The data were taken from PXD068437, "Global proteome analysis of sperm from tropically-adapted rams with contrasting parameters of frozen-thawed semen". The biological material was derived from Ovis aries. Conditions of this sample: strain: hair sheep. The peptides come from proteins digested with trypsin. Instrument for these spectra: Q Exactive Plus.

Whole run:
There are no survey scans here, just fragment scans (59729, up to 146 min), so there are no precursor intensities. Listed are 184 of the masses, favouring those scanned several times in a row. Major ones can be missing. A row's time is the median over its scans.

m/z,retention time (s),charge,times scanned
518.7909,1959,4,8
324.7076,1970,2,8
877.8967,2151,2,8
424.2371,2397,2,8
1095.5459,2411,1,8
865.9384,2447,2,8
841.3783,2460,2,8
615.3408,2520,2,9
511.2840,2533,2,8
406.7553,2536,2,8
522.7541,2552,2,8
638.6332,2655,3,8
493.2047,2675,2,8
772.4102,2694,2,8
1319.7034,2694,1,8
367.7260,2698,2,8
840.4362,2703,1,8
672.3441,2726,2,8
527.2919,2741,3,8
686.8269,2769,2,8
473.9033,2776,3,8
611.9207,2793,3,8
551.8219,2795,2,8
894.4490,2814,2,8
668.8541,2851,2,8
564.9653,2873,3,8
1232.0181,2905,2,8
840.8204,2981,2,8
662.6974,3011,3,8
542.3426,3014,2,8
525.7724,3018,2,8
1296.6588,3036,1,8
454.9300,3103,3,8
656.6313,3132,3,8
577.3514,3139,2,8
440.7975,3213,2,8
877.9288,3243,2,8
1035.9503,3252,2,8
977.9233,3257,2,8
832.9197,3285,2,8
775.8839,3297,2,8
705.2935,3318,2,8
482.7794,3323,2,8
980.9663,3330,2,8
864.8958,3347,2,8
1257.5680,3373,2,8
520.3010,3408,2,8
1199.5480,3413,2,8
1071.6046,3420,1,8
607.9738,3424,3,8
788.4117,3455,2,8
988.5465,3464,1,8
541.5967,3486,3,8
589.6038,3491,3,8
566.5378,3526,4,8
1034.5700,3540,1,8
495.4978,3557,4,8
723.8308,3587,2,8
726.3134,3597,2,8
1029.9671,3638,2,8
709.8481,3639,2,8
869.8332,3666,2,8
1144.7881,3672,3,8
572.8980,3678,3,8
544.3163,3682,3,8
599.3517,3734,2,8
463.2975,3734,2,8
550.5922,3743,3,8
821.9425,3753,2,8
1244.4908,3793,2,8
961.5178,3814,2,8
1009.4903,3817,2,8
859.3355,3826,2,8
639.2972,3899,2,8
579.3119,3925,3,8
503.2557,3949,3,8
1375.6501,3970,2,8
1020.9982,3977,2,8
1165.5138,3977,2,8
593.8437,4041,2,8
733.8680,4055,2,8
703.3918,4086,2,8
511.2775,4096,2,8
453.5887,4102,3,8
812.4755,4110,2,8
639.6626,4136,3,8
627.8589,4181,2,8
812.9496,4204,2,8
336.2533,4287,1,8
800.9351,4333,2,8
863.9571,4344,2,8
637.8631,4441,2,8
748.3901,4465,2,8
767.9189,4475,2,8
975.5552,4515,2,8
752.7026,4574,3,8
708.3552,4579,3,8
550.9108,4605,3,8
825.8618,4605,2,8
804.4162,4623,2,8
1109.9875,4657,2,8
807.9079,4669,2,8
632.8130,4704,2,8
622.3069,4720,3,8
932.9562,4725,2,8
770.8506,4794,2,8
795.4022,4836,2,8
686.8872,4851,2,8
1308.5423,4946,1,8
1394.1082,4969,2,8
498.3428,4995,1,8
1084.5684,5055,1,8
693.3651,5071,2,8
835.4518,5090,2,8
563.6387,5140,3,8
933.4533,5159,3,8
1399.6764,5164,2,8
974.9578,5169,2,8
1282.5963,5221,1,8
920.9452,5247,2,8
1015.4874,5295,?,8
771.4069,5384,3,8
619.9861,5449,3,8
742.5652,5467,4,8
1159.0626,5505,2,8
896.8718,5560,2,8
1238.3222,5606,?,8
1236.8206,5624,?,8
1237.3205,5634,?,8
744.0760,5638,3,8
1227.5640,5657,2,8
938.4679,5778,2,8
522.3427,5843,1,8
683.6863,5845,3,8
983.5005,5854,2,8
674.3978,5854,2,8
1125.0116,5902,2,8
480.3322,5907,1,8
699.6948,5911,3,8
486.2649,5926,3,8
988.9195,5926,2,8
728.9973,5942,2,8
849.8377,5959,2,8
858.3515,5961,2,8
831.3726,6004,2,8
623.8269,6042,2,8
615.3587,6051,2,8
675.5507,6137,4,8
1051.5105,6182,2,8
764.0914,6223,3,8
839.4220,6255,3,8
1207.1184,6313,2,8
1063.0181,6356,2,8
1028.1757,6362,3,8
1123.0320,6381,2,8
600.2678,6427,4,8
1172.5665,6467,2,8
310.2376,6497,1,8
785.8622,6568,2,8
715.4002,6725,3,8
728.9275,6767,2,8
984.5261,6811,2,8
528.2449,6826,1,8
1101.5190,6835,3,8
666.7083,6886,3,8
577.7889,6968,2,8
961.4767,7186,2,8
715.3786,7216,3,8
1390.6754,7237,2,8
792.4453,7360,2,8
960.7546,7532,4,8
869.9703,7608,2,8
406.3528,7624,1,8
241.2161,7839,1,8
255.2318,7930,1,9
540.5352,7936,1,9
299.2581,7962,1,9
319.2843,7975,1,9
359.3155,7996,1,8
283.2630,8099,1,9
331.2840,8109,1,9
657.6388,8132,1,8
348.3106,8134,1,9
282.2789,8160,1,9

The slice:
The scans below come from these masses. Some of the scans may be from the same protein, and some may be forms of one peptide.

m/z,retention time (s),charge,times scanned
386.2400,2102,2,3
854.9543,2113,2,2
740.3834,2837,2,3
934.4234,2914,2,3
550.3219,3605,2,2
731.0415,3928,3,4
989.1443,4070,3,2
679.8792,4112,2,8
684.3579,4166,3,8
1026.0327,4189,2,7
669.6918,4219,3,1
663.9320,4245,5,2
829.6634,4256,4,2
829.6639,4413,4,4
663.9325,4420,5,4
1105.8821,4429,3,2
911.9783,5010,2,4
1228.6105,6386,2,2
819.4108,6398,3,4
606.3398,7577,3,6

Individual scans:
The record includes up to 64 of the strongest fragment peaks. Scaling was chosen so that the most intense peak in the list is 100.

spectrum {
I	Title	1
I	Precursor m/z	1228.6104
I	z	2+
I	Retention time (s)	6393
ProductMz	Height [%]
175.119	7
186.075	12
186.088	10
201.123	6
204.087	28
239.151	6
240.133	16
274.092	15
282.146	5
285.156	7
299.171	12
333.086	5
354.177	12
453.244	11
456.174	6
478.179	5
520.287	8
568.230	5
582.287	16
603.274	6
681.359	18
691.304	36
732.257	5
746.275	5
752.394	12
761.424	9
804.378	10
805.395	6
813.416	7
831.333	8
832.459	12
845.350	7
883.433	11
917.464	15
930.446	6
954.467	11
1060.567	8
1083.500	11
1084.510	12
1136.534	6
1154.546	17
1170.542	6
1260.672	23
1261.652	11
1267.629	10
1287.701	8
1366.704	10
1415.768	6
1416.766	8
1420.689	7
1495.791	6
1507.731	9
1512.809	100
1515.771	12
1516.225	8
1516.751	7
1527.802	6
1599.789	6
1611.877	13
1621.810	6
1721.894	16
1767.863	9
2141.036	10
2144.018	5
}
Annotation: {"761.424": "y7", "832.459": "y8 +A", "1060.567": "y10 +EV", "1287.701": "y13 +GAV", "1415.768": "y15 +GA", "1512.809": "y16 +P", "1611.877": "y17 +V", "186.088": "b2 +NA", "299.171": "b3 +I", "746.275": "b7", "845.350": "b8 +V", "1495.791": "y16-NH3", "2141.036": "y22-NH3", "282.146": "b3-NH3", "568.230": "b6-H2O", "333.086": "DGC(cam) internal", "354.177": "PGAGA internal", "453.244": "PGAGAV internal", "1416.766": "y15 iso1"}
Best match: NAIDDGC(cam)VVPGAGAVEVAMAEALVK
Posterior probability: 90%
Source protein: Inactive C-alpha-formylglycine-generating enzyme 2 (JEQ12_012566, A0A835ZQ62)

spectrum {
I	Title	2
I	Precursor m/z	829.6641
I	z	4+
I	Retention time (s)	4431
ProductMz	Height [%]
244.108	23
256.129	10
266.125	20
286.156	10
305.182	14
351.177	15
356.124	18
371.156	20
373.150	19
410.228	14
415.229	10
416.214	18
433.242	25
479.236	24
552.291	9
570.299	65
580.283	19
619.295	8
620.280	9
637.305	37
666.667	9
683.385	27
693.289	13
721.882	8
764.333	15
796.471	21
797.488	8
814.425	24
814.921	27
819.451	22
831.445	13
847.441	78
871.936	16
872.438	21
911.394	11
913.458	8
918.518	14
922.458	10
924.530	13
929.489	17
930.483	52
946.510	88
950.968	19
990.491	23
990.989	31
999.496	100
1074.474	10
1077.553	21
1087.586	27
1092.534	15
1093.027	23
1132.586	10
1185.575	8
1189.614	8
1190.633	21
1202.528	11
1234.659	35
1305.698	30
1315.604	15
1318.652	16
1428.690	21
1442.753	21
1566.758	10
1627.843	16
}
Annotation: {"305.182": "y3 +GTK", "433.242": "y4 +Q", "570.299": "y5 +H", "683.385": "y6 +I", "796.471": "y7 +L", "924.530": "y8 +Q", "1087.586": "y9 +Y", "1234.659": "y10 +F", "1305.698": "y11 +A", "1442.753": "y12 +H", "721.882": "y12++", "1627.843": "y14 +GQ", "814.425": "y14++", "871.936": "y15++ +N(deam)", "922.458": "y16++ +T", "950.968": "y17++ +G", "999.496": "y18++ +P", "666.667": "y18+++", "1092.534": "y20++ +GE", "1185.575": "y21++ +W", "351.177": "b3 +VNH", "479.236": "b4 +Q", "580.283": "b5 +T", "637.305": "b6 +G", "847.441": "b8 +PI", "946.510": "b9 +V", "1132.586": "b10 +W", "1189.614": "b11 +G", "1318.652": "b12 +E", "415.229": "y4-H2O", "416.214": "y4-NH3", "552.291": "y5-H2O", "913.458": "y16-H2O++", "990.491": "y18-H2O++", "990.989": "y18-NH3++", "619.295": "b6-H2O", "620.280": "b6-NH3", "929.489": "b9-NH3", "819.451": "a8", "918.518": "a9", "244.108": "WG internal", "256.129": "TGP internal", "266.125": "HQ internal", "286.156": "VW internal", "371.156": "PGTN(deam) internal", "373.150": "WGE internal", "814.921": "y14++ iso1", "872.438": "y15++ iso1", "1093.027": "y20++ iso1"}
Best match: VNHQTGPIVWGEPGTN(deam)GQHAFYQLIHQGTK
Posterior probability: 98%
Source protein: Glucose-6-phosphate isomerase (GPI, A0AC11BKA2)

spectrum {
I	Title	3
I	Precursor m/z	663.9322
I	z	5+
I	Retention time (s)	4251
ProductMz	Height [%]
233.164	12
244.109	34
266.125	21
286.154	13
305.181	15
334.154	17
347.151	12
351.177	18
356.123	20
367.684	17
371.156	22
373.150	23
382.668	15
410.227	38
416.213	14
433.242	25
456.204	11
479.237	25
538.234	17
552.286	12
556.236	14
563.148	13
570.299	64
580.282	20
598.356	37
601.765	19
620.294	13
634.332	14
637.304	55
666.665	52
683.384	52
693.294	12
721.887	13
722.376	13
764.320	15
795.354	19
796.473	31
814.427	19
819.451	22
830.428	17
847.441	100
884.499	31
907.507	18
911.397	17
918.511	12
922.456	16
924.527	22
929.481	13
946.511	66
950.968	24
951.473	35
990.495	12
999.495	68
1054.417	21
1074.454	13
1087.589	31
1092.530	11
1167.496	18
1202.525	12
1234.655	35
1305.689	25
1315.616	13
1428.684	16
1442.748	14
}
Same neutral mass as scan 2, at another charge, but 3 min earlier. Recurring here: that scan's y12, y12++, y14++, y16++, y17++, y18++, y18+++ and y20++.
Annotation: {"305.181": "y3 +GTK", "433.242": "y4 +Q", "570.299": "y5 +H", "683.384": "y6 +I", "796.473": "y7 +L", "924.527": "y8 +Q", "1087.589": "y9 +Y", "1234.655": "y10 +F", "1305.689": "y11 +A", "1442.748": "y12 +H", "721.887": "y12++", "814.427": "y14++ +GQ", "922.456": "y16++ +TN(deam)", "950.968": "y17++ +G", "999.495": "y18++ +P", "666.665": "y18+++", "1092.530": "y20++ +GE", "351.177": "b3 +VNH", "479.237": "b4 +Q", "580.282": "b5 +T", "637.304": "b6 +G", "367.684": "b7++ +P", "847.441": "b8 +I", "946.511": "b9 +V", "416.213": "y4-NH3", "552.286": "y5-H2O", "907.507": "y8-NH3", "990.495": "y18-H2O++", "334.154": "b3-NH3", "929.481": "b9-NH3", "819.451": "a8", "918.511": "a9", "244.109": "WG internal", "266.125": "HQ internal", "286.154": "VW internal", "371.156": "PGTN(deam) internal", "373.150": "WGE internal", "556.236": "PGTN(deam)GQ internal", "951.473": "y17++ iso1"}
Best match: VNHQTGPIVWGEPGTN(deam)GQHAFYQLIHQGTK
Posterior probability: 95%
Source protein: Glucose-6-phosphate isomerase (GPI, A0AC11BKA2)

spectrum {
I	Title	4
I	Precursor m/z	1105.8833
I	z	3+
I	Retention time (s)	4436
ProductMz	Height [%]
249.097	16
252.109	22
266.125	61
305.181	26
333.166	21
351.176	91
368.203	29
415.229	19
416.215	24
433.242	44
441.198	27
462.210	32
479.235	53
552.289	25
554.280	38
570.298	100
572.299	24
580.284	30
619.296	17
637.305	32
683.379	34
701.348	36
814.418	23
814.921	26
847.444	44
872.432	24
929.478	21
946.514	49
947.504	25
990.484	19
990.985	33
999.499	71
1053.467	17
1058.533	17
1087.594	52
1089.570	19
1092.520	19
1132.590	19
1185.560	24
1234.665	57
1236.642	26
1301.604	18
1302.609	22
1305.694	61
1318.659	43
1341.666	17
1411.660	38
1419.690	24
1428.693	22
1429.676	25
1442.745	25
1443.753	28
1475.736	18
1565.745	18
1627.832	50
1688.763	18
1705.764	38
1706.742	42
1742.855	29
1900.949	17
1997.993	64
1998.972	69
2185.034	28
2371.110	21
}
The same neutral mass as scan 2, at another charge and at about the same time. The peaks in common include that scan's y10, y11, y12, y14, y14++, y18++, y20++ and y21++.
Annotation: {"305.181": "y3 +GTK", "433.242": "y4 +Q", "570.298": "y5 +H", "683.379": "y6 +I", "1087.594": "y9 +YQL", "1234.665": "y10 +F", "1305.694": "y11 +A", "1442.745": "y12 +H", "1627.832": "y14 +GQ", "814.418": "y14++", "1742.855": "y15 +N(deam)", "1900.949": "y17 +GT", "1997.993": "y18 +P", "999.499": "y18++", "1092.520": "y20++ +GE", "1185.560": "y21++ +W", "351.176": "b3 +VNH", "479.235": "b4 +Q", "580.284": "b5 +T", "637.305": "b6 +G", "847.444": "b8 +PI", "946.514": "b9 +V", "1132.590": "b10 +W", "1318.659": "b12 +GE", "415.229": "y4-H2O", "416.215": "y4-NH3", "552.289": "y5-H2O", "990.484": "y18-H2O++", "990.985": "y18-NH3++", "333.166": "b3-H2O", "462.210": "b4-NH3", "619.296": "b6-H2O", "929.478": "b9-NH3", "1301.604": "b12-NH3", "252.109": "NH internal", "266.125": "HQ internal", "814.921": "y14++ iso1", "1302.609": "b12-NH3 iso1", "1443.753": "y12 iso1"}
Best match: VNHQTGPIVWGEPGTN(deam)GQHAFYQLIHQGTK
Posterior probability: 98%
Source protein: Glucose-6-phosphate isomerase (GPI, A0AC11BKA2)

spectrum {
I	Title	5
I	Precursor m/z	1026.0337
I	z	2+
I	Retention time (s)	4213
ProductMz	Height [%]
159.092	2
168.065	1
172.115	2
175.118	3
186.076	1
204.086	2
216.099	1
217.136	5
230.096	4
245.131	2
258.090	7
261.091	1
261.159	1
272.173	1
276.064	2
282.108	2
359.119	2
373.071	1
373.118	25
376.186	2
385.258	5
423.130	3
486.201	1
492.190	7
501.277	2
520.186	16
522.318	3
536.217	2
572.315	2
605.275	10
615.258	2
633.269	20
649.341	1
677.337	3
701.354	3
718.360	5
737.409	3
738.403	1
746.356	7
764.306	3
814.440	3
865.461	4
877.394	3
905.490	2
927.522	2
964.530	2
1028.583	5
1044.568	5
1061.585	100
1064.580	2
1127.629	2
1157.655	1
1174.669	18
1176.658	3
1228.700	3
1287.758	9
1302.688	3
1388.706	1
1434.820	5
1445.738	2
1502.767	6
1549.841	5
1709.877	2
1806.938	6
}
Annotation: {"175.118": "y1 +R", "385.258": "y3 +PI", "522.318": "y4 +H", "737.409": "y6 +SQ", "865.461": "y7 +Q", "964.530": "y8 +V", "1061.585": "y9 +P", "1174.669": "y10 +I", "1287.758": "y11 +L", "1434.820": "y12 +F", "1549.841": "y13 +D", "1709.877": "y14 +C(cam)", "1806.938": "y15 +P", "245.131": "b2 +MI", "764.306": "b6", "877.394": "b7 +L", "1044.568": "y9-NH3", "1157.655": "y10-NH3", "217.136": "a2", "216.099": "QS internal", "230.096": "PC(cam)-CO internal", "258.090": "PC(cam) internal", "261.159": "FL internal", "276.064": "C(cam)D internal", "373.118": "PC(cam)D internal", "376.186": "DFL internal", "423.130": "C(cam)DF internal", "486.201": "IPC(cam)D internal", "520.186": "PC(cam)DF internal", "536.217": "C(cam)DFL internal", "633.269": "PC(cam)DFL internal", "677.337": "PVQSQH internal", "746.356": "PC(cam)DFLI internal"}
Best match: MIPC(cam)DFLIPVQSQHPIR
Posterior probability: 99%
Source protein: Glucose-6-phosphate isomerase (GPI, A0AC11BKA2)
Likely also present: MTGGGFGGC(cam)TVTLLEASAAPR (2+, m/z 1026.99): y2 272.173, y5 501.277, y6 572.315, y7 701.354, y8 814.440, y9 927.522, y14 1445.738, y15 1502.767

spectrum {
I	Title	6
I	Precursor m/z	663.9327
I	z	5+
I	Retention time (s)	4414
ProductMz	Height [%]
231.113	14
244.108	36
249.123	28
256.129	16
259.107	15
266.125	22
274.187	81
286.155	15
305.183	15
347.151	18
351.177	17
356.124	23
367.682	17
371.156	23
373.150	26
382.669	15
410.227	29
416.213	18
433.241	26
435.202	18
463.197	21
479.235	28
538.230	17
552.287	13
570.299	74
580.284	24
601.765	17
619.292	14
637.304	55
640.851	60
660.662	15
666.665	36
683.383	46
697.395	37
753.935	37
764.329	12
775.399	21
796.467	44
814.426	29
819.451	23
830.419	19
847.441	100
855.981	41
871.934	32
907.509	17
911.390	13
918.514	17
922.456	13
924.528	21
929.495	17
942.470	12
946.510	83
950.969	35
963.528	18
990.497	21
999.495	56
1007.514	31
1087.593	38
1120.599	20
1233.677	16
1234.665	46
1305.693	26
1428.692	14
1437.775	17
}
The same neutral mass as scan 2, in a different charge state and at about the same time. Shared peaks include that scan's y10, y11, y14++, y15++, y16++, y17++, y18++ and y18+++.
Annotation: {"305.183": "y3 +GTK", "433.241": "y4 +Q", "570.299": "y5 +H", "683.383": "y6 +I", "796.467": "y7 +L", "924.528": "y8 +Q", "1087.593": "y9 +Y", "1234.665": "y10 +F", "1305.693": "y11 +A", "814.426": "y14++ +GQH", "871.934": "y15++ +N(deam)", "922.456": "y16++ +T", "950.969": "y17++ +G", "999.495": "y18++ +P", "666.665": "y18+++", "351.177": "b3 +VNH", "479.235": "b4 +Q", "580.284": "b5 +T", "637.304": "b6 +G", "367.682": "b7++ +P", "847.441": "b8 +I", "946.510": "b9 +V", "416.213": "y4-NH3", "552.287": "y5-H2O", "990.497": "y18-H2O++", "619.292": "b6-H2O", "830.419": "b8-NH3", "819.451": "a8", "918.514": "a9", "244.108": "WG internal", "256.129": "TGP internal", "266.125": "HQ internal", "286.155": "VW internal", "371.156": "PGTN(deam) internal", "373.150": "WGE internal"}
Best match: VNHQTGPIVWGEPGTN(deam)GQHAFYQLIHQGTK
Posterior probability: 95%
Source protein: Glucose-6-phosphate isomerase (GPI, A0AC11BKA2)

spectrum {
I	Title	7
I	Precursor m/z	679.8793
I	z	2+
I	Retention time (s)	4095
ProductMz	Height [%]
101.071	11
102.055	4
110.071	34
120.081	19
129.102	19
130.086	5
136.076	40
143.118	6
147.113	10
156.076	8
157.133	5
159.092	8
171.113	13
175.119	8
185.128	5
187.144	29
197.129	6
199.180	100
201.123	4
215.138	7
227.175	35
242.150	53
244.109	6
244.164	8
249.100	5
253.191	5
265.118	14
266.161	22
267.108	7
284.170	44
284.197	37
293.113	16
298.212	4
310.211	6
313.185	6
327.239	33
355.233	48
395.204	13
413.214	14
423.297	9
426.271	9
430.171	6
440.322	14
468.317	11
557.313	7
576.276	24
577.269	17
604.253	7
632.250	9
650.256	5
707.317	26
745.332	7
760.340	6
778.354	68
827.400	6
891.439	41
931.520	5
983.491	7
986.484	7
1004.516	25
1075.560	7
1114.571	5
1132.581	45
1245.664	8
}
Annotation: {"147.113": "y1 +K", "284.170": "y2 +H", "413.214": "y3 +E", "576.276": "y4 +Y", "707.317": "y5 +M", "778.354": "y6 +A", "891.439": "y7 +I", "1004.516": "y8 +L", "1075.560": "y9 +A", "1132.581": "y10 +G", "1245.664": "y11 +L", "227.175": "b2 +IL", "284.197": "b3 +G", "355.233": "b4 +A", "468.317": "b5 +L", "129.102": "y1-H2O", "130.086": "y1-NH3", "266.161": "y2-H2O", "395.204": "y3-H2O", "760.340": "y6-H2O", "1114.571": "y10-H2O", "199.180": "a2", "327.239": "a4", "440.322": "a5", "143.118": "LG-CO internal", "157.133": "AL-CO internal", "171.113": "LG internal", "185.128": "AL internal", "242.150": "LGA internal", "249.100": "EH-H2O internal", "265.118": "YE-CO internal", "267.108": "EH internal", "293.113": "YE internal", "298.212": "ALI internal", "430.171": "YEH internal", "102.055": "Imm-E", "110.071": "Imm-H", "136.076": "Imm-Y"}
Best match: ILGALIAMYEHK
Posterior probability: 99%
Source protein: Glucose-6-phosphate isomerase (GPI, A0AC11BKA2)

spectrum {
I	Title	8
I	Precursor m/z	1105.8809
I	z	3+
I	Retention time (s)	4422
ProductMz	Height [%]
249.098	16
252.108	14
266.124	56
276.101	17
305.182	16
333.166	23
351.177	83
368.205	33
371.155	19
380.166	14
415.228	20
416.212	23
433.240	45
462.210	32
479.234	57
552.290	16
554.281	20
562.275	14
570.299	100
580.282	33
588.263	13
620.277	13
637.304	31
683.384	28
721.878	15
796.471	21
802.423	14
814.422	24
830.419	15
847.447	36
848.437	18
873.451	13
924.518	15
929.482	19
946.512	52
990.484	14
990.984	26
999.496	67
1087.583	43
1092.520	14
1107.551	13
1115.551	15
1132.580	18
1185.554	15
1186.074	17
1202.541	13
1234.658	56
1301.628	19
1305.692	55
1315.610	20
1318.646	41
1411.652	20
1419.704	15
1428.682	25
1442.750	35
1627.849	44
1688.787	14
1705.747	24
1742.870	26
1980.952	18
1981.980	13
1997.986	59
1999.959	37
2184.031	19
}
Same neutral mass as scan 3, in a different charge state, but 3 min later. Shared peaks include that scan's y9, y10, y11, y12, y12++, y14++, y18++ and y20++.
Annotation: {"305.182": "y3 +GTK", "433.240": "y4 +Q", "570.299": "y5 +H", "683.384": "y6 +I", "796.471": "y7 +L", "924.518": "y8 +Q", "1087.583": "y9 +Y", "1234.658": "y10 +F", "1305.692": "y11 +A", "1442.750": "y12 +H", "721.878": "y12++", "1627.849": "y14 +GQ", "814.422": "y14++", "1742.870": "y15 +N(deam)", "1997.986": "y18 +PGT", "999.496": "y18++", "2184.031": "y20 +GE", "1092.520": "y20++", "1185.554": "y21++ +W", "351.177": "b3 +VNH", "479.234": "b4 +Q", "580.282": "b5 +T", "637.304": "b6 +G", "847.447": "b8 +PI", "946.512": "b9 +V", "1132.580": "b10 +W", "1318.646": "b12 +GE", "1688.787": "b16", "415.228": "y4-H2O", "416.212": "y4-NH3", "552.290": "y5-H2O", "1980.952": "y18-NH3", "990.484": "y18-H2O++", "990.984": "y18-NH3++", "333.166": "b3-H2O", "462.210": "b4-NH3", "562.275": "b5-H2O", "620.277": "b6-NH3", "830.419": "b8-NH3", "929.482": "b9-NH3", "1115.551": "b10-NH3", "1301.628": "b12-NH3", "252.108": "NH internal", "266.124": "HQ internal", "371.155": "PGTN(deam) internal", "380.166": "NHQ internal"}
Best match: VNHQTGPIVWGEPGTN(deam)GQHAFYQLIHQGTK
Posterior probability: 98%
Source protein: Glucose-6-phosphate isomerase (GPI, A0AC11BKA2)

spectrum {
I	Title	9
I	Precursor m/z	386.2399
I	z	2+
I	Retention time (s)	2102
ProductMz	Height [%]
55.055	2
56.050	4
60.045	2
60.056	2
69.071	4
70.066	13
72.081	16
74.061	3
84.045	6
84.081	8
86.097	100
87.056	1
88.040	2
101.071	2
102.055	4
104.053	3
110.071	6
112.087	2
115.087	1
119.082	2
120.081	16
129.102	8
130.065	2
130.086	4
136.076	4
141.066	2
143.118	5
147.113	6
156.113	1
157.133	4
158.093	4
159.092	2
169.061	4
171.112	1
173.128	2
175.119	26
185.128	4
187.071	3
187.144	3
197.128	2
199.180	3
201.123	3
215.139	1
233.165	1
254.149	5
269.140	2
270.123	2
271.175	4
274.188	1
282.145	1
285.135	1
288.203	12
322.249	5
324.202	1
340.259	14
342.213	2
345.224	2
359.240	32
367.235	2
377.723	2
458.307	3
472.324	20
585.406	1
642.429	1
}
Annotation: {"175.119": "y1 +R", "288.203": "y2 +L", "359.240": "y3 +A", "472.324": "y4 +I", "585.406": "y5 +I", "642.429": "y6 +G", "187.071": "b2 +EG", "158.093": "y1-NH3", "271.175": "y2-NH3", "342.213": "y3-NH3", "169.061": "b2-H2O", "282.145": "b3-H2O", "102.055": "a1", "377.723": "precursor-NH3++", "143.118": "GI-CO internal", "157.133": "IA-CO internal", "171.112": "GI internal", "185.128": "IA internal", "84.045": "Imm-E-H2O", "86.097": "Imm-L/I", "112.087": "Imm-R-NH3"}
Best match: EGIIALR
Posterior probability: 99%
Source protein: Inactive C-alpha-formylglycine-generating enzyme 2 (JEQ12_012566, A0A835ZQ62)

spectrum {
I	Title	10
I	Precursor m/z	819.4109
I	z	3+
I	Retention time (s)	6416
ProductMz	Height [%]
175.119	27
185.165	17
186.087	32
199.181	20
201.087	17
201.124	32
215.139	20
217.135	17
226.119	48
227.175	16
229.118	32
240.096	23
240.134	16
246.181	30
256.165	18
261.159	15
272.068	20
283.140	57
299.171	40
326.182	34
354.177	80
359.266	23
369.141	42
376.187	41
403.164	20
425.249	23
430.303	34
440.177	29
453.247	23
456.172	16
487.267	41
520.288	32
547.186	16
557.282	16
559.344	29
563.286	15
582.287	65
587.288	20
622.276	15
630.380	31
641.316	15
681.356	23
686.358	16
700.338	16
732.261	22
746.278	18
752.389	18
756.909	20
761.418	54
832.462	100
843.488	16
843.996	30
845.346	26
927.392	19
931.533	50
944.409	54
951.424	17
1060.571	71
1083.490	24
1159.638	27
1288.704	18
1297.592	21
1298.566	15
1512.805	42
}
Same neutral mass as scan 1, at another charge and at about the same time. Shared peaks include that scan's b2, b3, b7, b8, y7, y8, y10 and y16.
Annotation: {"246.181": "y2 +VK", "359.266": "y3 +L", "430.303": "y4 +A", "559.344": "y5 +E", "630.380": "y6 +A", "761.418": "y7 +M", "832.462": "y8 +A", "931.533": "y9 +V", "1060.571": "y10 +E", "1159.638": "y11 +V", "1512.805": "y16", "756.909": "y16++", "186.087": "b2 +NA", "299.171": "b3 +I", "746.278": "b7", "845.346": "b8 +V", "944.409": "b9 +V", "1297.592": "b14", "927.392": "b9-NH3", "226.119": "PGA internal", "283.140": "PGAG internal", "354.177": "PGAGA internal", "403.164": "AMAE internal", "453.247": "PGAGAV internal"}
Best match: NAIDDGC(cam)VVPGAGAVEVAMAEALVK
Posterior probability: 99%
Source protein: Inactive C-alpha-formylglycine-generating enzyme 2 (JEQ12_012566, A0A835ZQ62)

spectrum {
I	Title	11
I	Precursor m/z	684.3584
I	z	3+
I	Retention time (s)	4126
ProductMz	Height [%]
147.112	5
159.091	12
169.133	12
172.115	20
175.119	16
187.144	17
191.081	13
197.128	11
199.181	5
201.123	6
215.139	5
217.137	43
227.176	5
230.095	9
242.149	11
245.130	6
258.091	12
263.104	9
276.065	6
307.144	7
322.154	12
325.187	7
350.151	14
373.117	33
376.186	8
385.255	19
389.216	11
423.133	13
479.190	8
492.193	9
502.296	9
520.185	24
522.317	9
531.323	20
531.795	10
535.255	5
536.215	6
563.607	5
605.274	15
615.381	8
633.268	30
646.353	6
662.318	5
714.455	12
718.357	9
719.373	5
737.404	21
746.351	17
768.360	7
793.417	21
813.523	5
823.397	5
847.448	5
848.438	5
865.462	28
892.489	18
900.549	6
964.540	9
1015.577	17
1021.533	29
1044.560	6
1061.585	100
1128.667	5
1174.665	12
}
The same neutral mass as scan 5, in a different charge state. Recurring here: that scan's y1, y3, y4, y6, y7, y8, y9 and y10.
Annotation: {"175.119": "y1 +R", "385.255": "y3 +PI", "522.317": "y4 +H", "737.404": "y6 +SQ", "865.462": "y7 +Q", "964.540": "y8 +V", "1061.585": "y9 +P", "1174.665": "y10 +I", "245.130": "b2 +MI", "847.448": "y7-H2O", "848.438": "y7-NH3", "1044.560": "y9-NH3", "217.137": "a2", "325.187": "PVQ internal", "373.117": "PC(cam)D internal", "376.186": "DFL internal", "423.133": "C(cam)DF internal", "520.185": "PC(cam)DF internal", "536.215": "C(cam)DFL internal", "633.268": "PC(cam)DFL internal", "746.351": "PC(cam)DFLI internal"}
Best match: MIPC(cam)DFLIPVQSQHPIR
Posterior probability: 99%
Source protein: Glucose-6-phosphate isomerase (GPI, A0AC11BKA2)

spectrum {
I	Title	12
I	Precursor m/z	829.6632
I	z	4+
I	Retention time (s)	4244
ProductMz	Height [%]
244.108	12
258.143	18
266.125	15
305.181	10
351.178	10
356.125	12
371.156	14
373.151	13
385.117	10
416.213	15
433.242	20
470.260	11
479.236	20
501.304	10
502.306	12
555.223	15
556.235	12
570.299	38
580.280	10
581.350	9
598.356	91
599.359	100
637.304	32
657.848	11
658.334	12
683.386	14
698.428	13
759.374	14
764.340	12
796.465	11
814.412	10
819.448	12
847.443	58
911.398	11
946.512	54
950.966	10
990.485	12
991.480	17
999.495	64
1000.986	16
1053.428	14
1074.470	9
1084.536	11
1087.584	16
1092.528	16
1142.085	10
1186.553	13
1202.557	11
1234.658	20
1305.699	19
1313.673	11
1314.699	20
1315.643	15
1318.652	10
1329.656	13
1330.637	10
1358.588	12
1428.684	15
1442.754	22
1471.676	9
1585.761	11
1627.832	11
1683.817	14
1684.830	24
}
Same neutral mass as scan 3, in a different charge state and at about the same time. Shared peaks include that scan's y9, y10, y11, y12, y14++, y17++, y18++ and y20++.
Annotation: {"305.181": "y3 +GTK", "433.242": "y4 +Q", "570.299": "y5 +H", "683.386": "y6 +I", "796.465": "y7 +L", "1087.584": "y9 +YQ", "1234.658": "y10 +F", "1305.699": "y11 +A", "1442.754": "y12 +H", "1627.832": "y14 +GQ", "814.412": "y14++", "950.966": "y17++ +GTN(deam)", "999.495": "y18++ +P", "1092.528": "y20++ +GE", "351.178": "b3 +VNH", "479.236": "b4 +Q", "580.280": "b5 +T", "637.304": "b6 +G", "847.443": "b8 +PI", "946.512": "b9 +V", "1318.652": "b12 +WGE", "416.213": "y4-NH3", "990.485": "y18-H2O++", "819.448": "a8", "244.108": "WG internal", "266.125": "HQ internal", "371.156": "PGTN(deam) internal", "373.151": "WGE internal", "556.235": "PGTN(deam)GQ internal"}
Best match: VNHQTGPIVWGEPGTN(deam)GQHAFYQLIHQGTK
Posterior probability: 95%
Source protein: Glucose-6-phosphate isomerase (GPI, A0AC11BKA2)

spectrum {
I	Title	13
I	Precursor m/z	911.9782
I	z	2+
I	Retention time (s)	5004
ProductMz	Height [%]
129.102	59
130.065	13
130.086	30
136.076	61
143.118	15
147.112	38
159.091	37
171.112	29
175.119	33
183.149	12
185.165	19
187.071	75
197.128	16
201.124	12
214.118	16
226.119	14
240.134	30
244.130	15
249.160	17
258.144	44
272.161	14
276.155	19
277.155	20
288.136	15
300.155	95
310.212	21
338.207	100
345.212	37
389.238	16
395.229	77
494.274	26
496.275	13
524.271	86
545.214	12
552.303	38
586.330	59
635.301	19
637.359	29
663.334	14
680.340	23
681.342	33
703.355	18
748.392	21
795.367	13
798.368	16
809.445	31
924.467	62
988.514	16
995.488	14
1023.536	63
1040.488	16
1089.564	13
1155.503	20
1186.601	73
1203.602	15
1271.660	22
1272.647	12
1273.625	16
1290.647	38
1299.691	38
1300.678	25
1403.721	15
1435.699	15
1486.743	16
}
Annotation: {"147.112": "y1 +K", "276.155": "y2 +E", "389.238": "y3 +L", "552.303": "y4 +Y", "681.342": "y5 +E", "809.445": "y6 +K", "924.467": "y7 +D", "1023.536": "y8 +V", "1186.601": "y9 +Y", "1299.691": "y10 +L", "338.207": "b3 +(pyro)-QLL", "395.229": "b4 +G", "524.271": "b5 +E", "637.359": "b6 +L", "1271.660": "b11", "129.102": "y1-H2O", "130.086": "y1-NH3", "258.144": "y2-H2O", "663.334": "y5-H2O", "197.128": "a2", "310.212": "a3", "496.275": "a5", "143.118": "LG-CO internal", "171.112": "LG internal", "187.071": "GE internal", "244.130": "DK internal", "249.160": "LY-CO internal", "277.155": "LY internal", "300.155": "LGE internal", "136.076": "Imm-Y"}
Best match: (pyro)-QLLGELYVDKEYLEK
Posterior probability: 99%
Source protein: 2',3'-cyclic-nucleotide 3'-phosphodiesterase (JEQ12_002750, A0A836A9Z2)

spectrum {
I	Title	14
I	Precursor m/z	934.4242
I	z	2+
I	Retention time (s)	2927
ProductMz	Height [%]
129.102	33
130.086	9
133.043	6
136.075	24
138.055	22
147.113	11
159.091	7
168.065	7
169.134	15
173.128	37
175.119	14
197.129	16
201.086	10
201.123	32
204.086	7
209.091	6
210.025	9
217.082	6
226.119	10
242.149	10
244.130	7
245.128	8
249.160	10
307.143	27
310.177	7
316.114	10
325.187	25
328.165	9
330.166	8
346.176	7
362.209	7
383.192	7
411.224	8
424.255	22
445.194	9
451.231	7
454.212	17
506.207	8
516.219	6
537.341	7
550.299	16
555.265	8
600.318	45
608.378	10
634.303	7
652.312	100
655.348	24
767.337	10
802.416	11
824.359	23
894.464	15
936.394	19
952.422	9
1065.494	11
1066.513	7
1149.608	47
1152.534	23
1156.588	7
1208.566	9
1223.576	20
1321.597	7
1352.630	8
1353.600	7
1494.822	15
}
Annotation: {"147.113": "y1 +K", "307.143": "y2 +C(cam)", "454.212": "y3 +F", "555.265": "y4 +T", "652.312": "y5 +P", "767.337": "y6 +D", "824.359": "y7 +G", "952.422": "y8 +Q", "1065.494": "y9 +L", "1152.534": "y10 +S", "1223.576": "y11 +A", "1352.630": "y12 +E", "201.123": "b2 +SL", "330.166": "b3 +E", "445.194": "b4 +D", "129.102": "y1-H2O", "130.086": "y1-NH3", "634.303": "y5-H2O", "173.128": "a2", "316.114": "EDA internal", "328.165": "PTF-H2O internal", "346.176": "PTF internal", "506.207": "PTFC(cam) internal", "133.043": "Imm-C(cam)"}
Best match: SLEDAEASLQGDPTFC(cam)K
Posterior probability: 99%
Source protein: 2',3'-cyclic-nucleotide 3'-phosphodiesterase (JEQ12_002750, A0A836A9Z2)

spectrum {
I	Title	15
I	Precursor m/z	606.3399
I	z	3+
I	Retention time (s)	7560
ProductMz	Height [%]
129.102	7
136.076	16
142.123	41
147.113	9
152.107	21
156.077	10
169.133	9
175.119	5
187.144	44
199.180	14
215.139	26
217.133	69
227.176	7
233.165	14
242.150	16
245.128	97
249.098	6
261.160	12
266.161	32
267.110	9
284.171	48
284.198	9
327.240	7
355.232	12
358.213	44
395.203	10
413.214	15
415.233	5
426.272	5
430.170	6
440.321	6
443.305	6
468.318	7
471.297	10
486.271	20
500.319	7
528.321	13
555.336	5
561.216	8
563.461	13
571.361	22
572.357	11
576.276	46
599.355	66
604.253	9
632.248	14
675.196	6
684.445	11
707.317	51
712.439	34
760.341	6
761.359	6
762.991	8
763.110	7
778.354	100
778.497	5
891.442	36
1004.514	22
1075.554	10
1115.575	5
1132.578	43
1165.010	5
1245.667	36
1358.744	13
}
Relative to scan 7, the neutral mass is about 458.25 Da heavier. The peaks in common include scan 7's y4, y5, y6, y7, y8, y9, y10 and y11.
Annotation: {"147.113": "y1 +K", "284.171": "y2 +H", "413.214": "y3 +E", "576.276": "y4 +Y", "707.317": "y5 +M", "778.354": "y6 +A", "891.442": "y7 +I", "1004.514": "y8 +L", "1075.554": "y9 +A", "1132.578": "y10 +G", "1245.667": "y11 +L", "1358.744": "y12 +I", "215.139": "b2 +LT", "129.102": "y1-H2O", "266.161": "y2-H2O", "395.203": "y3-H2O", "760.341": "y6-H2O", "187.144": "a2", "284.198": "a3", "199.180": "IL-CO internal", "217.133": "PF-CO internal", "227.176": "IL internal", "233.165": "FI-CO internal", "242.150": "LGA internal", "245.128": "PF internal", "249.098": "EH-H2O internal", "261.160": "FI internal", "267.110": "EH internal", "355.232": "ILGA internal", "358.213": "PFI internal", "430.170": "YEH internal", "471.297": "PFIL internal", "528.321": "PFILG internal", "561.216": "MYEH internal", "599.355": "PFILGA internal", "136.076": "Imm-Y"}
Best match: LTPFILGALIAMYEHK
Posterior probability: 99%
Source protein: Glucose-6-phosphate isomerase (GPI, A0AC11BKA2)

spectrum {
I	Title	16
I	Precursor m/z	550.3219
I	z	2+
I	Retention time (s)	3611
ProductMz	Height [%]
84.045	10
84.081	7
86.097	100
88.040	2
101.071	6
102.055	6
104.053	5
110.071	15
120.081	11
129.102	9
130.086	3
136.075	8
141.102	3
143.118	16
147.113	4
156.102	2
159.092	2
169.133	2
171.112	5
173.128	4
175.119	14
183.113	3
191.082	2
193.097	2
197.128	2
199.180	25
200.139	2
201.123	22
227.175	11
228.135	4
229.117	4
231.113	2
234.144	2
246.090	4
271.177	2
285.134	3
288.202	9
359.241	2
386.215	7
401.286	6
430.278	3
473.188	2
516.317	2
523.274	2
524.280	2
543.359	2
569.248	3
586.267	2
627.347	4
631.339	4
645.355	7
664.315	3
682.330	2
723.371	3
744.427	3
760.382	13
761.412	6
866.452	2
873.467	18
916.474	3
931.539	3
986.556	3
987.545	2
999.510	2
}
Annotation: {"175.119": "y1 +R", "288.202": "y2 +I", "401.286": "y3 +L", "516.317": "y4 +D", "645.355": "y5 +E", "760.382": "y6 +D", "873.467": "y7 +L", "986.556": "y8 +L", "227.175": "b2 +LL", "271.177": "y2-NH3", "627.347": "y5-H2O", "199.180": "a2", "201.123": "LD-CO internal", "229.117": "LD internal", "473.188": "LDED internal", "84.045": "Imm-E-H2O", "86.097": "Imm-L/I", "88.040": "Imm-D", "102.055": "Imm-E"}
Best match: LLLDEDLIR
Posterior probability: 99%
Source protein: 2',3'-cyclic-nucleotide 3'-phosphodiesterase (JEQ12_002750, A0A836A9Z2)

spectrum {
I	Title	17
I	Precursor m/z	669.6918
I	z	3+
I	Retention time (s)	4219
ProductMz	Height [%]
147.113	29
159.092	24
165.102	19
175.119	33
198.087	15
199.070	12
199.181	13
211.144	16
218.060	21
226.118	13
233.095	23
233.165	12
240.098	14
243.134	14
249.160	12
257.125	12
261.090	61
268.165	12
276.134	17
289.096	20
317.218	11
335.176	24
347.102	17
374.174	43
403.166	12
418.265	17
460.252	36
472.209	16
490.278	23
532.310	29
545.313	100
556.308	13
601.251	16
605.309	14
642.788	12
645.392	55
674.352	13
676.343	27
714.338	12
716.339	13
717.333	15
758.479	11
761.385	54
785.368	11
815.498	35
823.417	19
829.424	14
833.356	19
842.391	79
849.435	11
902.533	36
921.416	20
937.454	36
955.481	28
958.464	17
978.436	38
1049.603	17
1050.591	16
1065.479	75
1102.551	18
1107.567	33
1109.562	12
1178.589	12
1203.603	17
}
Annotation: {"147.113": "y1 +K", "317.218": "y3 +GL", "418.265": "y4 +T", "532.310": "y5 +N", "645.392": "y6 +I", "758.479": "y7 +I", "815.498": "y8 +G", "902.533": "y9 +S", "1049.603": "y10 +F", "556.308": "b5", "716.339": "b6 +C(cam)", "829.424": "b7 +L", "958.464": "b8 +E"}
Best match: ADKLQC(cam)LEFSGIINTGLK
Posterior probability: 99%
Source protein: Uncharacterized protein (A0AC11BGG3)

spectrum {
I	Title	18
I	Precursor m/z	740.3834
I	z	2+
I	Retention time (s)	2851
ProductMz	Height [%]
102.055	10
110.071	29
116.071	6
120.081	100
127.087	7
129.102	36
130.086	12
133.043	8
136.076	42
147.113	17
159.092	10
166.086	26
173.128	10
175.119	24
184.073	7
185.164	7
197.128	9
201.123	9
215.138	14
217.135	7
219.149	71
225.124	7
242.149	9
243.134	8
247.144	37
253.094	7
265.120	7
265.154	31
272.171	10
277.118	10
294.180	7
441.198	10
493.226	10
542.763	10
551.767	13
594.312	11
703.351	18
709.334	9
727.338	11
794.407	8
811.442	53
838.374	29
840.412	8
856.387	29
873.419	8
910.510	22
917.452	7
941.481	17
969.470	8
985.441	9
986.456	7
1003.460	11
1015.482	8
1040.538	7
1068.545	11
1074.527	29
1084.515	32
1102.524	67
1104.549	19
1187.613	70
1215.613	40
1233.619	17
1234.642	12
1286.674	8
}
Annotation: {"166.086": "y1 +F", "265.154": "y2 +V", "1233.619": "y11", "247.144": "b2 +VF", "703.351": "b6", "1102.524": "b10", "551.767": "b10++", "1215.613": "b11 +I", "1084.515": "b10-H2O", "542.763": "b10-H2O++", "219.149": "a2", "1074.527": "a10", "1187.613": "a11", "102.055": "Imm-E", "120.081": "Imm-F"}
Best match: VFEGNRPTNSIVF
Posterior probability: 99%
Source protein: Glucose-6-phosphate isomerase (GPI, A0AC11BKA2)

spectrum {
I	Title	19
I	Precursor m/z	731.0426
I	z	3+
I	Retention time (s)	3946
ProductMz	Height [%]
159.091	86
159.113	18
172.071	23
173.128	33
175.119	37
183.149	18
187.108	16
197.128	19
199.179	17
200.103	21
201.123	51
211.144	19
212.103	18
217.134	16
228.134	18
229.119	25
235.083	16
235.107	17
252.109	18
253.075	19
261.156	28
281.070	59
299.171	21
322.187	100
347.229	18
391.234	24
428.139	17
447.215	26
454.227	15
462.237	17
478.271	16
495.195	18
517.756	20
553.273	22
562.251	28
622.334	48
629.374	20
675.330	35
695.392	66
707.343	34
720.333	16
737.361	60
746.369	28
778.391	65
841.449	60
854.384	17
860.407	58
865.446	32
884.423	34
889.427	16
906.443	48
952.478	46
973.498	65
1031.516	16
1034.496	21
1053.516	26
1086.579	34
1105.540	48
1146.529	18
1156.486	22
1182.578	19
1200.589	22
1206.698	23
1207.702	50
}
Annotation: {"261.156": "y2 +NK", "447.215": "y4 +DA", "562.251": "y5 +D", "675.330": "y6 +L", "746.369": "y7 +A", "860.407": "y8 +N", "973.498": "y9 +I", "1086.579": "y10 +I", "707.343": "b6", "778.391": "b7 +A", "906.443": "b8 +Q", "1034.496": "b9 +Q", "517.756": "b9++", "1105.540": "b10 +A", "553.273": "b10++", "889.427": "b8-NH3", "299.171": "INA internal", "495.195": "HNNE internal"}
Best match: LVHNNEAQQAIINALDDANK
Posterior probability: 99%
Source protein: 2',3'-cyclic-nucleotide 3'-phosphodiesterase (JEQ12_002750, A0A836A9Z2)

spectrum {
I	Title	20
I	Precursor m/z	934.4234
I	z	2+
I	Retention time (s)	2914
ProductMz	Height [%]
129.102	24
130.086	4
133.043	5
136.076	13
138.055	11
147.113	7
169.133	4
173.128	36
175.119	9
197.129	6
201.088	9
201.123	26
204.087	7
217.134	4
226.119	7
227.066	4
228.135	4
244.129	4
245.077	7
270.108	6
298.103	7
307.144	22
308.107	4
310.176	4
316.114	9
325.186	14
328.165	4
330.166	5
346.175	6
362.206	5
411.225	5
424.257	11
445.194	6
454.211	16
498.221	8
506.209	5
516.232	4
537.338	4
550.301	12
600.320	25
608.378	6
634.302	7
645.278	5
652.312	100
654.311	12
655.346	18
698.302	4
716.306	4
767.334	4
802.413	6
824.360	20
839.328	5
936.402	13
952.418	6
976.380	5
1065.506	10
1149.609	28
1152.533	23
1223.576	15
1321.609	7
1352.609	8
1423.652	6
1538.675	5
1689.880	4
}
Same precursor as scan 14 and at about the same time. Shared peaks include that scan's y5, y6, y7, y8, y9, y10, y11 and y12.
Annotation: {"147.113": "y1 +K", "307.144": "y2 +C(cam)", "454.211": "y3 +F", "652.312": "y5 +PT", "767.334": "y6 +D", "824.360": "y7 +G", "952.418": "y8 +Q", "1065.506": "y9 +L", "1152.533": "y10 +S", "1223.576": "y11 +A", "1352.609": "y12 +E", "1423.652": "y13 +A", "1538.675": "y14 +D", "201.123": "b2 +SL", "330.166": "b3 +E", "445.194": "b4 +D", "516.232": "b5 +A", "645.278": "b6 +E", "716.306": "b7 +A", "129.102": "y1-H2O", "130.086": "y1-NH3", "634.302": "y5-H2O", "498.221": "b5-H2O", "698.302": "b7-H2O", "173.128": "a2", "201.088": "AE internal", "227.066": "ED-H2O internal", "245.077": "ED internal", "270.108": "GDP internal", "298.103": "EDA-H2O internal", "308.107": "FC(cam) internal", "316.114": "EDA internal", "328.165": "PTF-H2O internal", "346.175": "PTF internal", "506.209": "PTFC(cam) internal", "133.043": "Imm-C(cam)"}
Best match: SLEDAEASLQGDPTFC(cam)K
Posterior probability: 99%
Source protein: 2',3'-cyclic-nucleotide 3'-phosphodiesterase (JEQ12_002750, A0A836A9Z2)

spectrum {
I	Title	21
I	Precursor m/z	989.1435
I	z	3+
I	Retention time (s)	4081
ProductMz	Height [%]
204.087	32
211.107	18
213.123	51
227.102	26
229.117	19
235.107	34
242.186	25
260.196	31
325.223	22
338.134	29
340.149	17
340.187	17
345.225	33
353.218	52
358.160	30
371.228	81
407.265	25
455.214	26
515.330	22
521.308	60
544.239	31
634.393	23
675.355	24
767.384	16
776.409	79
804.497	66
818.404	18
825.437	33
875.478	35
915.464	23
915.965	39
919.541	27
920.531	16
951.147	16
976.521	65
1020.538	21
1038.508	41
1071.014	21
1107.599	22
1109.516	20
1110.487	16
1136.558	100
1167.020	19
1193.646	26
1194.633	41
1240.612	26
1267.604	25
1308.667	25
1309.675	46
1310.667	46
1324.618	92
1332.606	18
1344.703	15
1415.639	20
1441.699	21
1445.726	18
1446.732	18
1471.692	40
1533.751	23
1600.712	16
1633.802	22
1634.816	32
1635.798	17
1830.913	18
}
Annotation: {"260.196": "y2 +IK", "407.265": "y3 +F", "521.308": "y4 +N", "634.393": "y5 +I", "804.497": "y7 +GL", "1193.646": "y11", "1308.667": "y12 +D", "1445.726": "y13 +H", "1633.802": "y15 +TS", "915.464": "y17++ +PV", "1071.014": "y20++ +GSS(ph)", "242.186": "b2 +KI", "371.228": "b3 +E", "825.437": "b7", "1332.606": "b12", "353.218": "b3-H2O", "1038.508": "b10-H3PO4", "1415.639": "b13-H2O", "340.149": "ELD-H2O internal", "340.187": "IEP internal", "358.160": "ELD internal", "455.214": "PELD internal", "915.965": "y17++ iso1", "1446.732": "y13 iso1", "1634.816": "y15 iso1"}
Best match: KIEPELDGSS(ph)PVTSHDSSTNGLINFIK
Posterior probability: 70%
Alternative assignments: KIEPELDGS(ph)SPVTSHDSSTNGLINFIK (25%)
The doubt is over which residue is modified.
Source protein: Glucose-6-phosphate isomerase (GPI, A0AC11BKA2)

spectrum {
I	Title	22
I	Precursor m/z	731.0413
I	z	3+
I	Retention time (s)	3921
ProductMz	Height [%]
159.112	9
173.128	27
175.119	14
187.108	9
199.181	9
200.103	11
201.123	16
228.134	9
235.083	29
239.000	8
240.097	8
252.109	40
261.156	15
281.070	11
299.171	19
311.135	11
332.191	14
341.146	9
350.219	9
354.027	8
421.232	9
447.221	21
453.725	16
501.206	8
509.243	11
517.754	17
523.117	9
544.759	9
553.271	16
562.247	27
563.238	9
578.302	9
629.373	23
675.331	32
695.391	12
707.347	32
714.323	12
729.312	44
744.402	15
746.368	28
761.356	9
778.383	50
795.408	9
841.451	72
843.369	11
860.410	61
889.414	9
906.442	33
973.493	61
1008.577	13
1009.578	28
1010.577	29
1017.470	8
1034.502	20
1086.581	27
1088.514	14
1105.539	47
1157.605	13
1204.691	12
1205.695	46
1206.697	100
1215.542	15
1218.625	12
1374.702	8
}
The same precursor as scan 19 and at about the same time. The peaks in common include scan 19's y2, y4, y5, y6, y7, y8, y9 and y10.
Annotation: {"261.156": "y2 +NK", "332.191": "y3 +A", "447.221": "y4 +D", "562.247": "y5 +D", "675.331": "y6 +L", "746.368": "y7 +A", "860.410": "y8 +N", "973.493": "y9 +I", "1086.581": "y10 +I", "1157.605": "y11 +A", "350.219": "b3 +LVH", "578.302": "b5 +NN", "707.347": "b6 +E", "778.383": "b7 +A", "906.442": "b8 +Q", "453.725": "b8++", "1034.502": "b9 +Q", "517.754": "b9++", "1105.539": "b10 +A", "553.271": "b10++", "1218.625": "b11 +I", "761.356": "b7-NH3", "889.414": "b8-NH3", "1017.470": "b9-NH3", "509.243": "b9-NH3++", "1088.514": "b10-NH3", "544.759": "b10-NH3++", "200.103": "AQ internal", "228.134": "IN internal", "252.109": "HN internal", "299.171": "INA internal"}
Best match: LVHNNEAQQAIINALDDANK
Posterior probability: 99%
Source protein: 2',3'-cyclic-nucleotide 3'-phosphodiesterase (JEQ12_002750, A0A836A9Z2)

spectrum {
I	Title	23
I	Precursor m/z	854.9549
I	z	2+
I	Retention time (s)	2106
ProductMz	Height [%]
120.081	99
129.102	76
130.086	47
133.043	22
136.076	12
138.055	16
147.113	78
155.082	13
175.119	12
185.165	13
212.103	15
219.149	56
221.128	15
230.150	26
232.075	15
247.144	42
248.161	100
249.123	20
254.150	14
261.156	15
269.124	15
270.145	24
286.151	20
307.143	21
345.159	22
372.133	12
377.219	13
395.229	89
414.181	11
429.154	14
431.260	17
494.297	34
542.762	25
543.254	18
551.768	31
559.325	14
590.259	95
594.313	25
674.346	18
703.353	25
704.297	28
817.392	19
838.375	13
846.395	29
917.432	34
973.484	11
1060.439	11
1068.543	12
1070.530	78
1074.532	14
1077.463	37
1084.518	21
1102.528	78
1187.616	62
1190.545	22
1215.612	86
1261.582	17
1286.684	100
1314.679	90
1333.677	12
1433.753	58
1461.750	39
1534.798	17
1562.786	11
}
Relative to scan 18, this peptide measures about 229.14 Da heavier. The peaks in common include that scan's b2, b6, b10, b10++ and b11. Shifted by that mass: scan 18's y1 to 395.229 (y3 here), y2 to 494.297 (y4 here).
Annotation: {"147.113": "y1 +K", "248.161": "y2 +T", "395.229": "y3 +F", "494.297": "y4 +V", "247.144": "b2 +VF", "703.353": "b6", "1102.528": "b10", "551.768": "b10++", "1215.612": "b11 +I", "1314.679": "b12 +V", "1461.750": "b13 +F", "1562.786": "b14 +T", "129.102": "y1-H2O", "130.086": "y1-NH3", "230.150": "y2-H2O", "377.219": "y3-H2O", "1084.518": "b10-H2O", "542.762": "b10-H2O++", "543.254": "b10-NH3++", "219.149": "a2", "1074.532": "a10", "1187.616": "a11", "1286.684": "a12", "1433.753": "a13", "1534.798": "a14", "221.128": "FT-CO internal", "249.123": "FT internal", "120.081": "Imm-F"}
Best match: VFEGNRPTNSIVFTK
Posterior probability: 99%
Source protein: Glucose-6-phosphate isomerase (GPI, A0AC11BKA2)
Likely also present: SSLC(cam)ALC(cam)AGDDQGLNK (2+, m/z 854.88): y2 261.156, y4 431.260, y6 674.346, y8 846.395, y9 917.432, y10 1077.463, y11 1190.545, y12 1261.582

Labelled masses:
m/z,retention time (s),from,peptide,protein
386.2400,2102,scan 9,EGIIALR,Inactive C-alpha-formylglycine-generating enzyme 2 (A0A835ZQ62)
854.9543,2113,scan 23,VFEGNRPTNSIVFTK,GPI
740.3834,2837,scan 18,VFEGNRPTNSIVF,GPI
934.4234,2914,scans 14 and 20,SLEDAEASLQGDPTFC(cam)K,"2',3'-cyclic-nucleotide 3'-phosphodiesterase (A0A836A9Z2)"
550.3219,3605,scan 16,LLLDEDLIR,"2',3'-cyclic-nucleotide 3'-phosphodiesterase (A0A836A9Z2)"
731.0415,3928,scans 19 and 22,LVHNNEAQQAIINALDDANK,"2',3'-cyclic-nucleotide 3'-phosphodiesterase (A0A836A9Z2)"
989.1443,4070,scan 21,KIEPELDGSS(ph)PVTSHDSSTNGLINFIK (site uncertain),GPI
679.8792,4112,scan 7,ILGALIAMYEHK,GPI
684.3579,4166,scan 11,MIPC(cam)DFLIPVQSQHPIR,GPI
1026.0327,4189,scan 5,MIPC(cam)DFLIPVQSQHPIR,GPI
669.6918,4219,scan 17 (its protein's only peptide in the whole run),ADKLQC(cam)LEFSGIINTGLK,Uncharacterized protein (A0AC11BGG3) (rests on one peptide)
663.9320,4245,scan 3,VNHQTGPIVWGEPGTN(deam)GQHAFYQLIHQGTK,GPI
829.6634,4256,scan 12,VNHQTGPIVWGEPGTN(deam)GQHAFYQLIHQGTK,GPI
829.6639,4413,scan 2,VNHQTGPIVWGEPGTN(deam)GQHAFYQLIHQGTK,GPI
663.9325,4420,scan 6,VNHQTGPIVWGEPGTN(deam)GQHAFYQLIHQGTK,GPI
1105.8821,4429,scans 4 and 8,VNHQTGPIVWGEPGTN(deam)GQHAFYQLIHQGTK,GPI
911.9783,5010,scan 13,(pyro)-QLLGELYVDKEYLEK,"2',3'-cyclic-nucleotide 3'-phosphodiesterase (A0A836A9Z2)"
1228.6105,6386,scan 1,NAIDDGC(cam)VVPGAGAVEVAMAEALVK,Inactive C-alpha-formylglycine-generating enzyme 2 (A0A835ZQ62)
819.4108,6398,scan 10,NAIDDGC(cam)VVPGAGAVEVAMAEALVK,Inactive C-alpha-formylglycine-generating enzyme 2 (A0A835ZQ62)
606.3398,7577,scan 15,LTPFILGALIAMYEHK,GPI

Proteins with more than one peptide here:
- Scans 1, 9 and 10: 2 peptides of Inactive C-alpha-formylglycine-generating enzyme 2 (JEQ12_012566, A0A835ZQ62). These scans cover residues 308-314 and 400-424 of its 778 residues.
- Scans 2, 3, 4, 5, 6, 7, 8, 11, 12, 15, 18, 21 and 23: 7 peptides of Glucose-6-phosphate isomerase (GPI, A0AC11BKA2). These scans cover residues 379-425, 475-505 and 532-558 of its 565 residues.
- Scans 13, 14, 16, 19, 20 and 22: 4 peptides of 2',3'-cyclic-nucleotide 3'-phosphodiesterase (JEQ12_002750, A0A836A9Z2). These scans cover residues 77-93, 200-223 and 480-499 of its 1060 residues.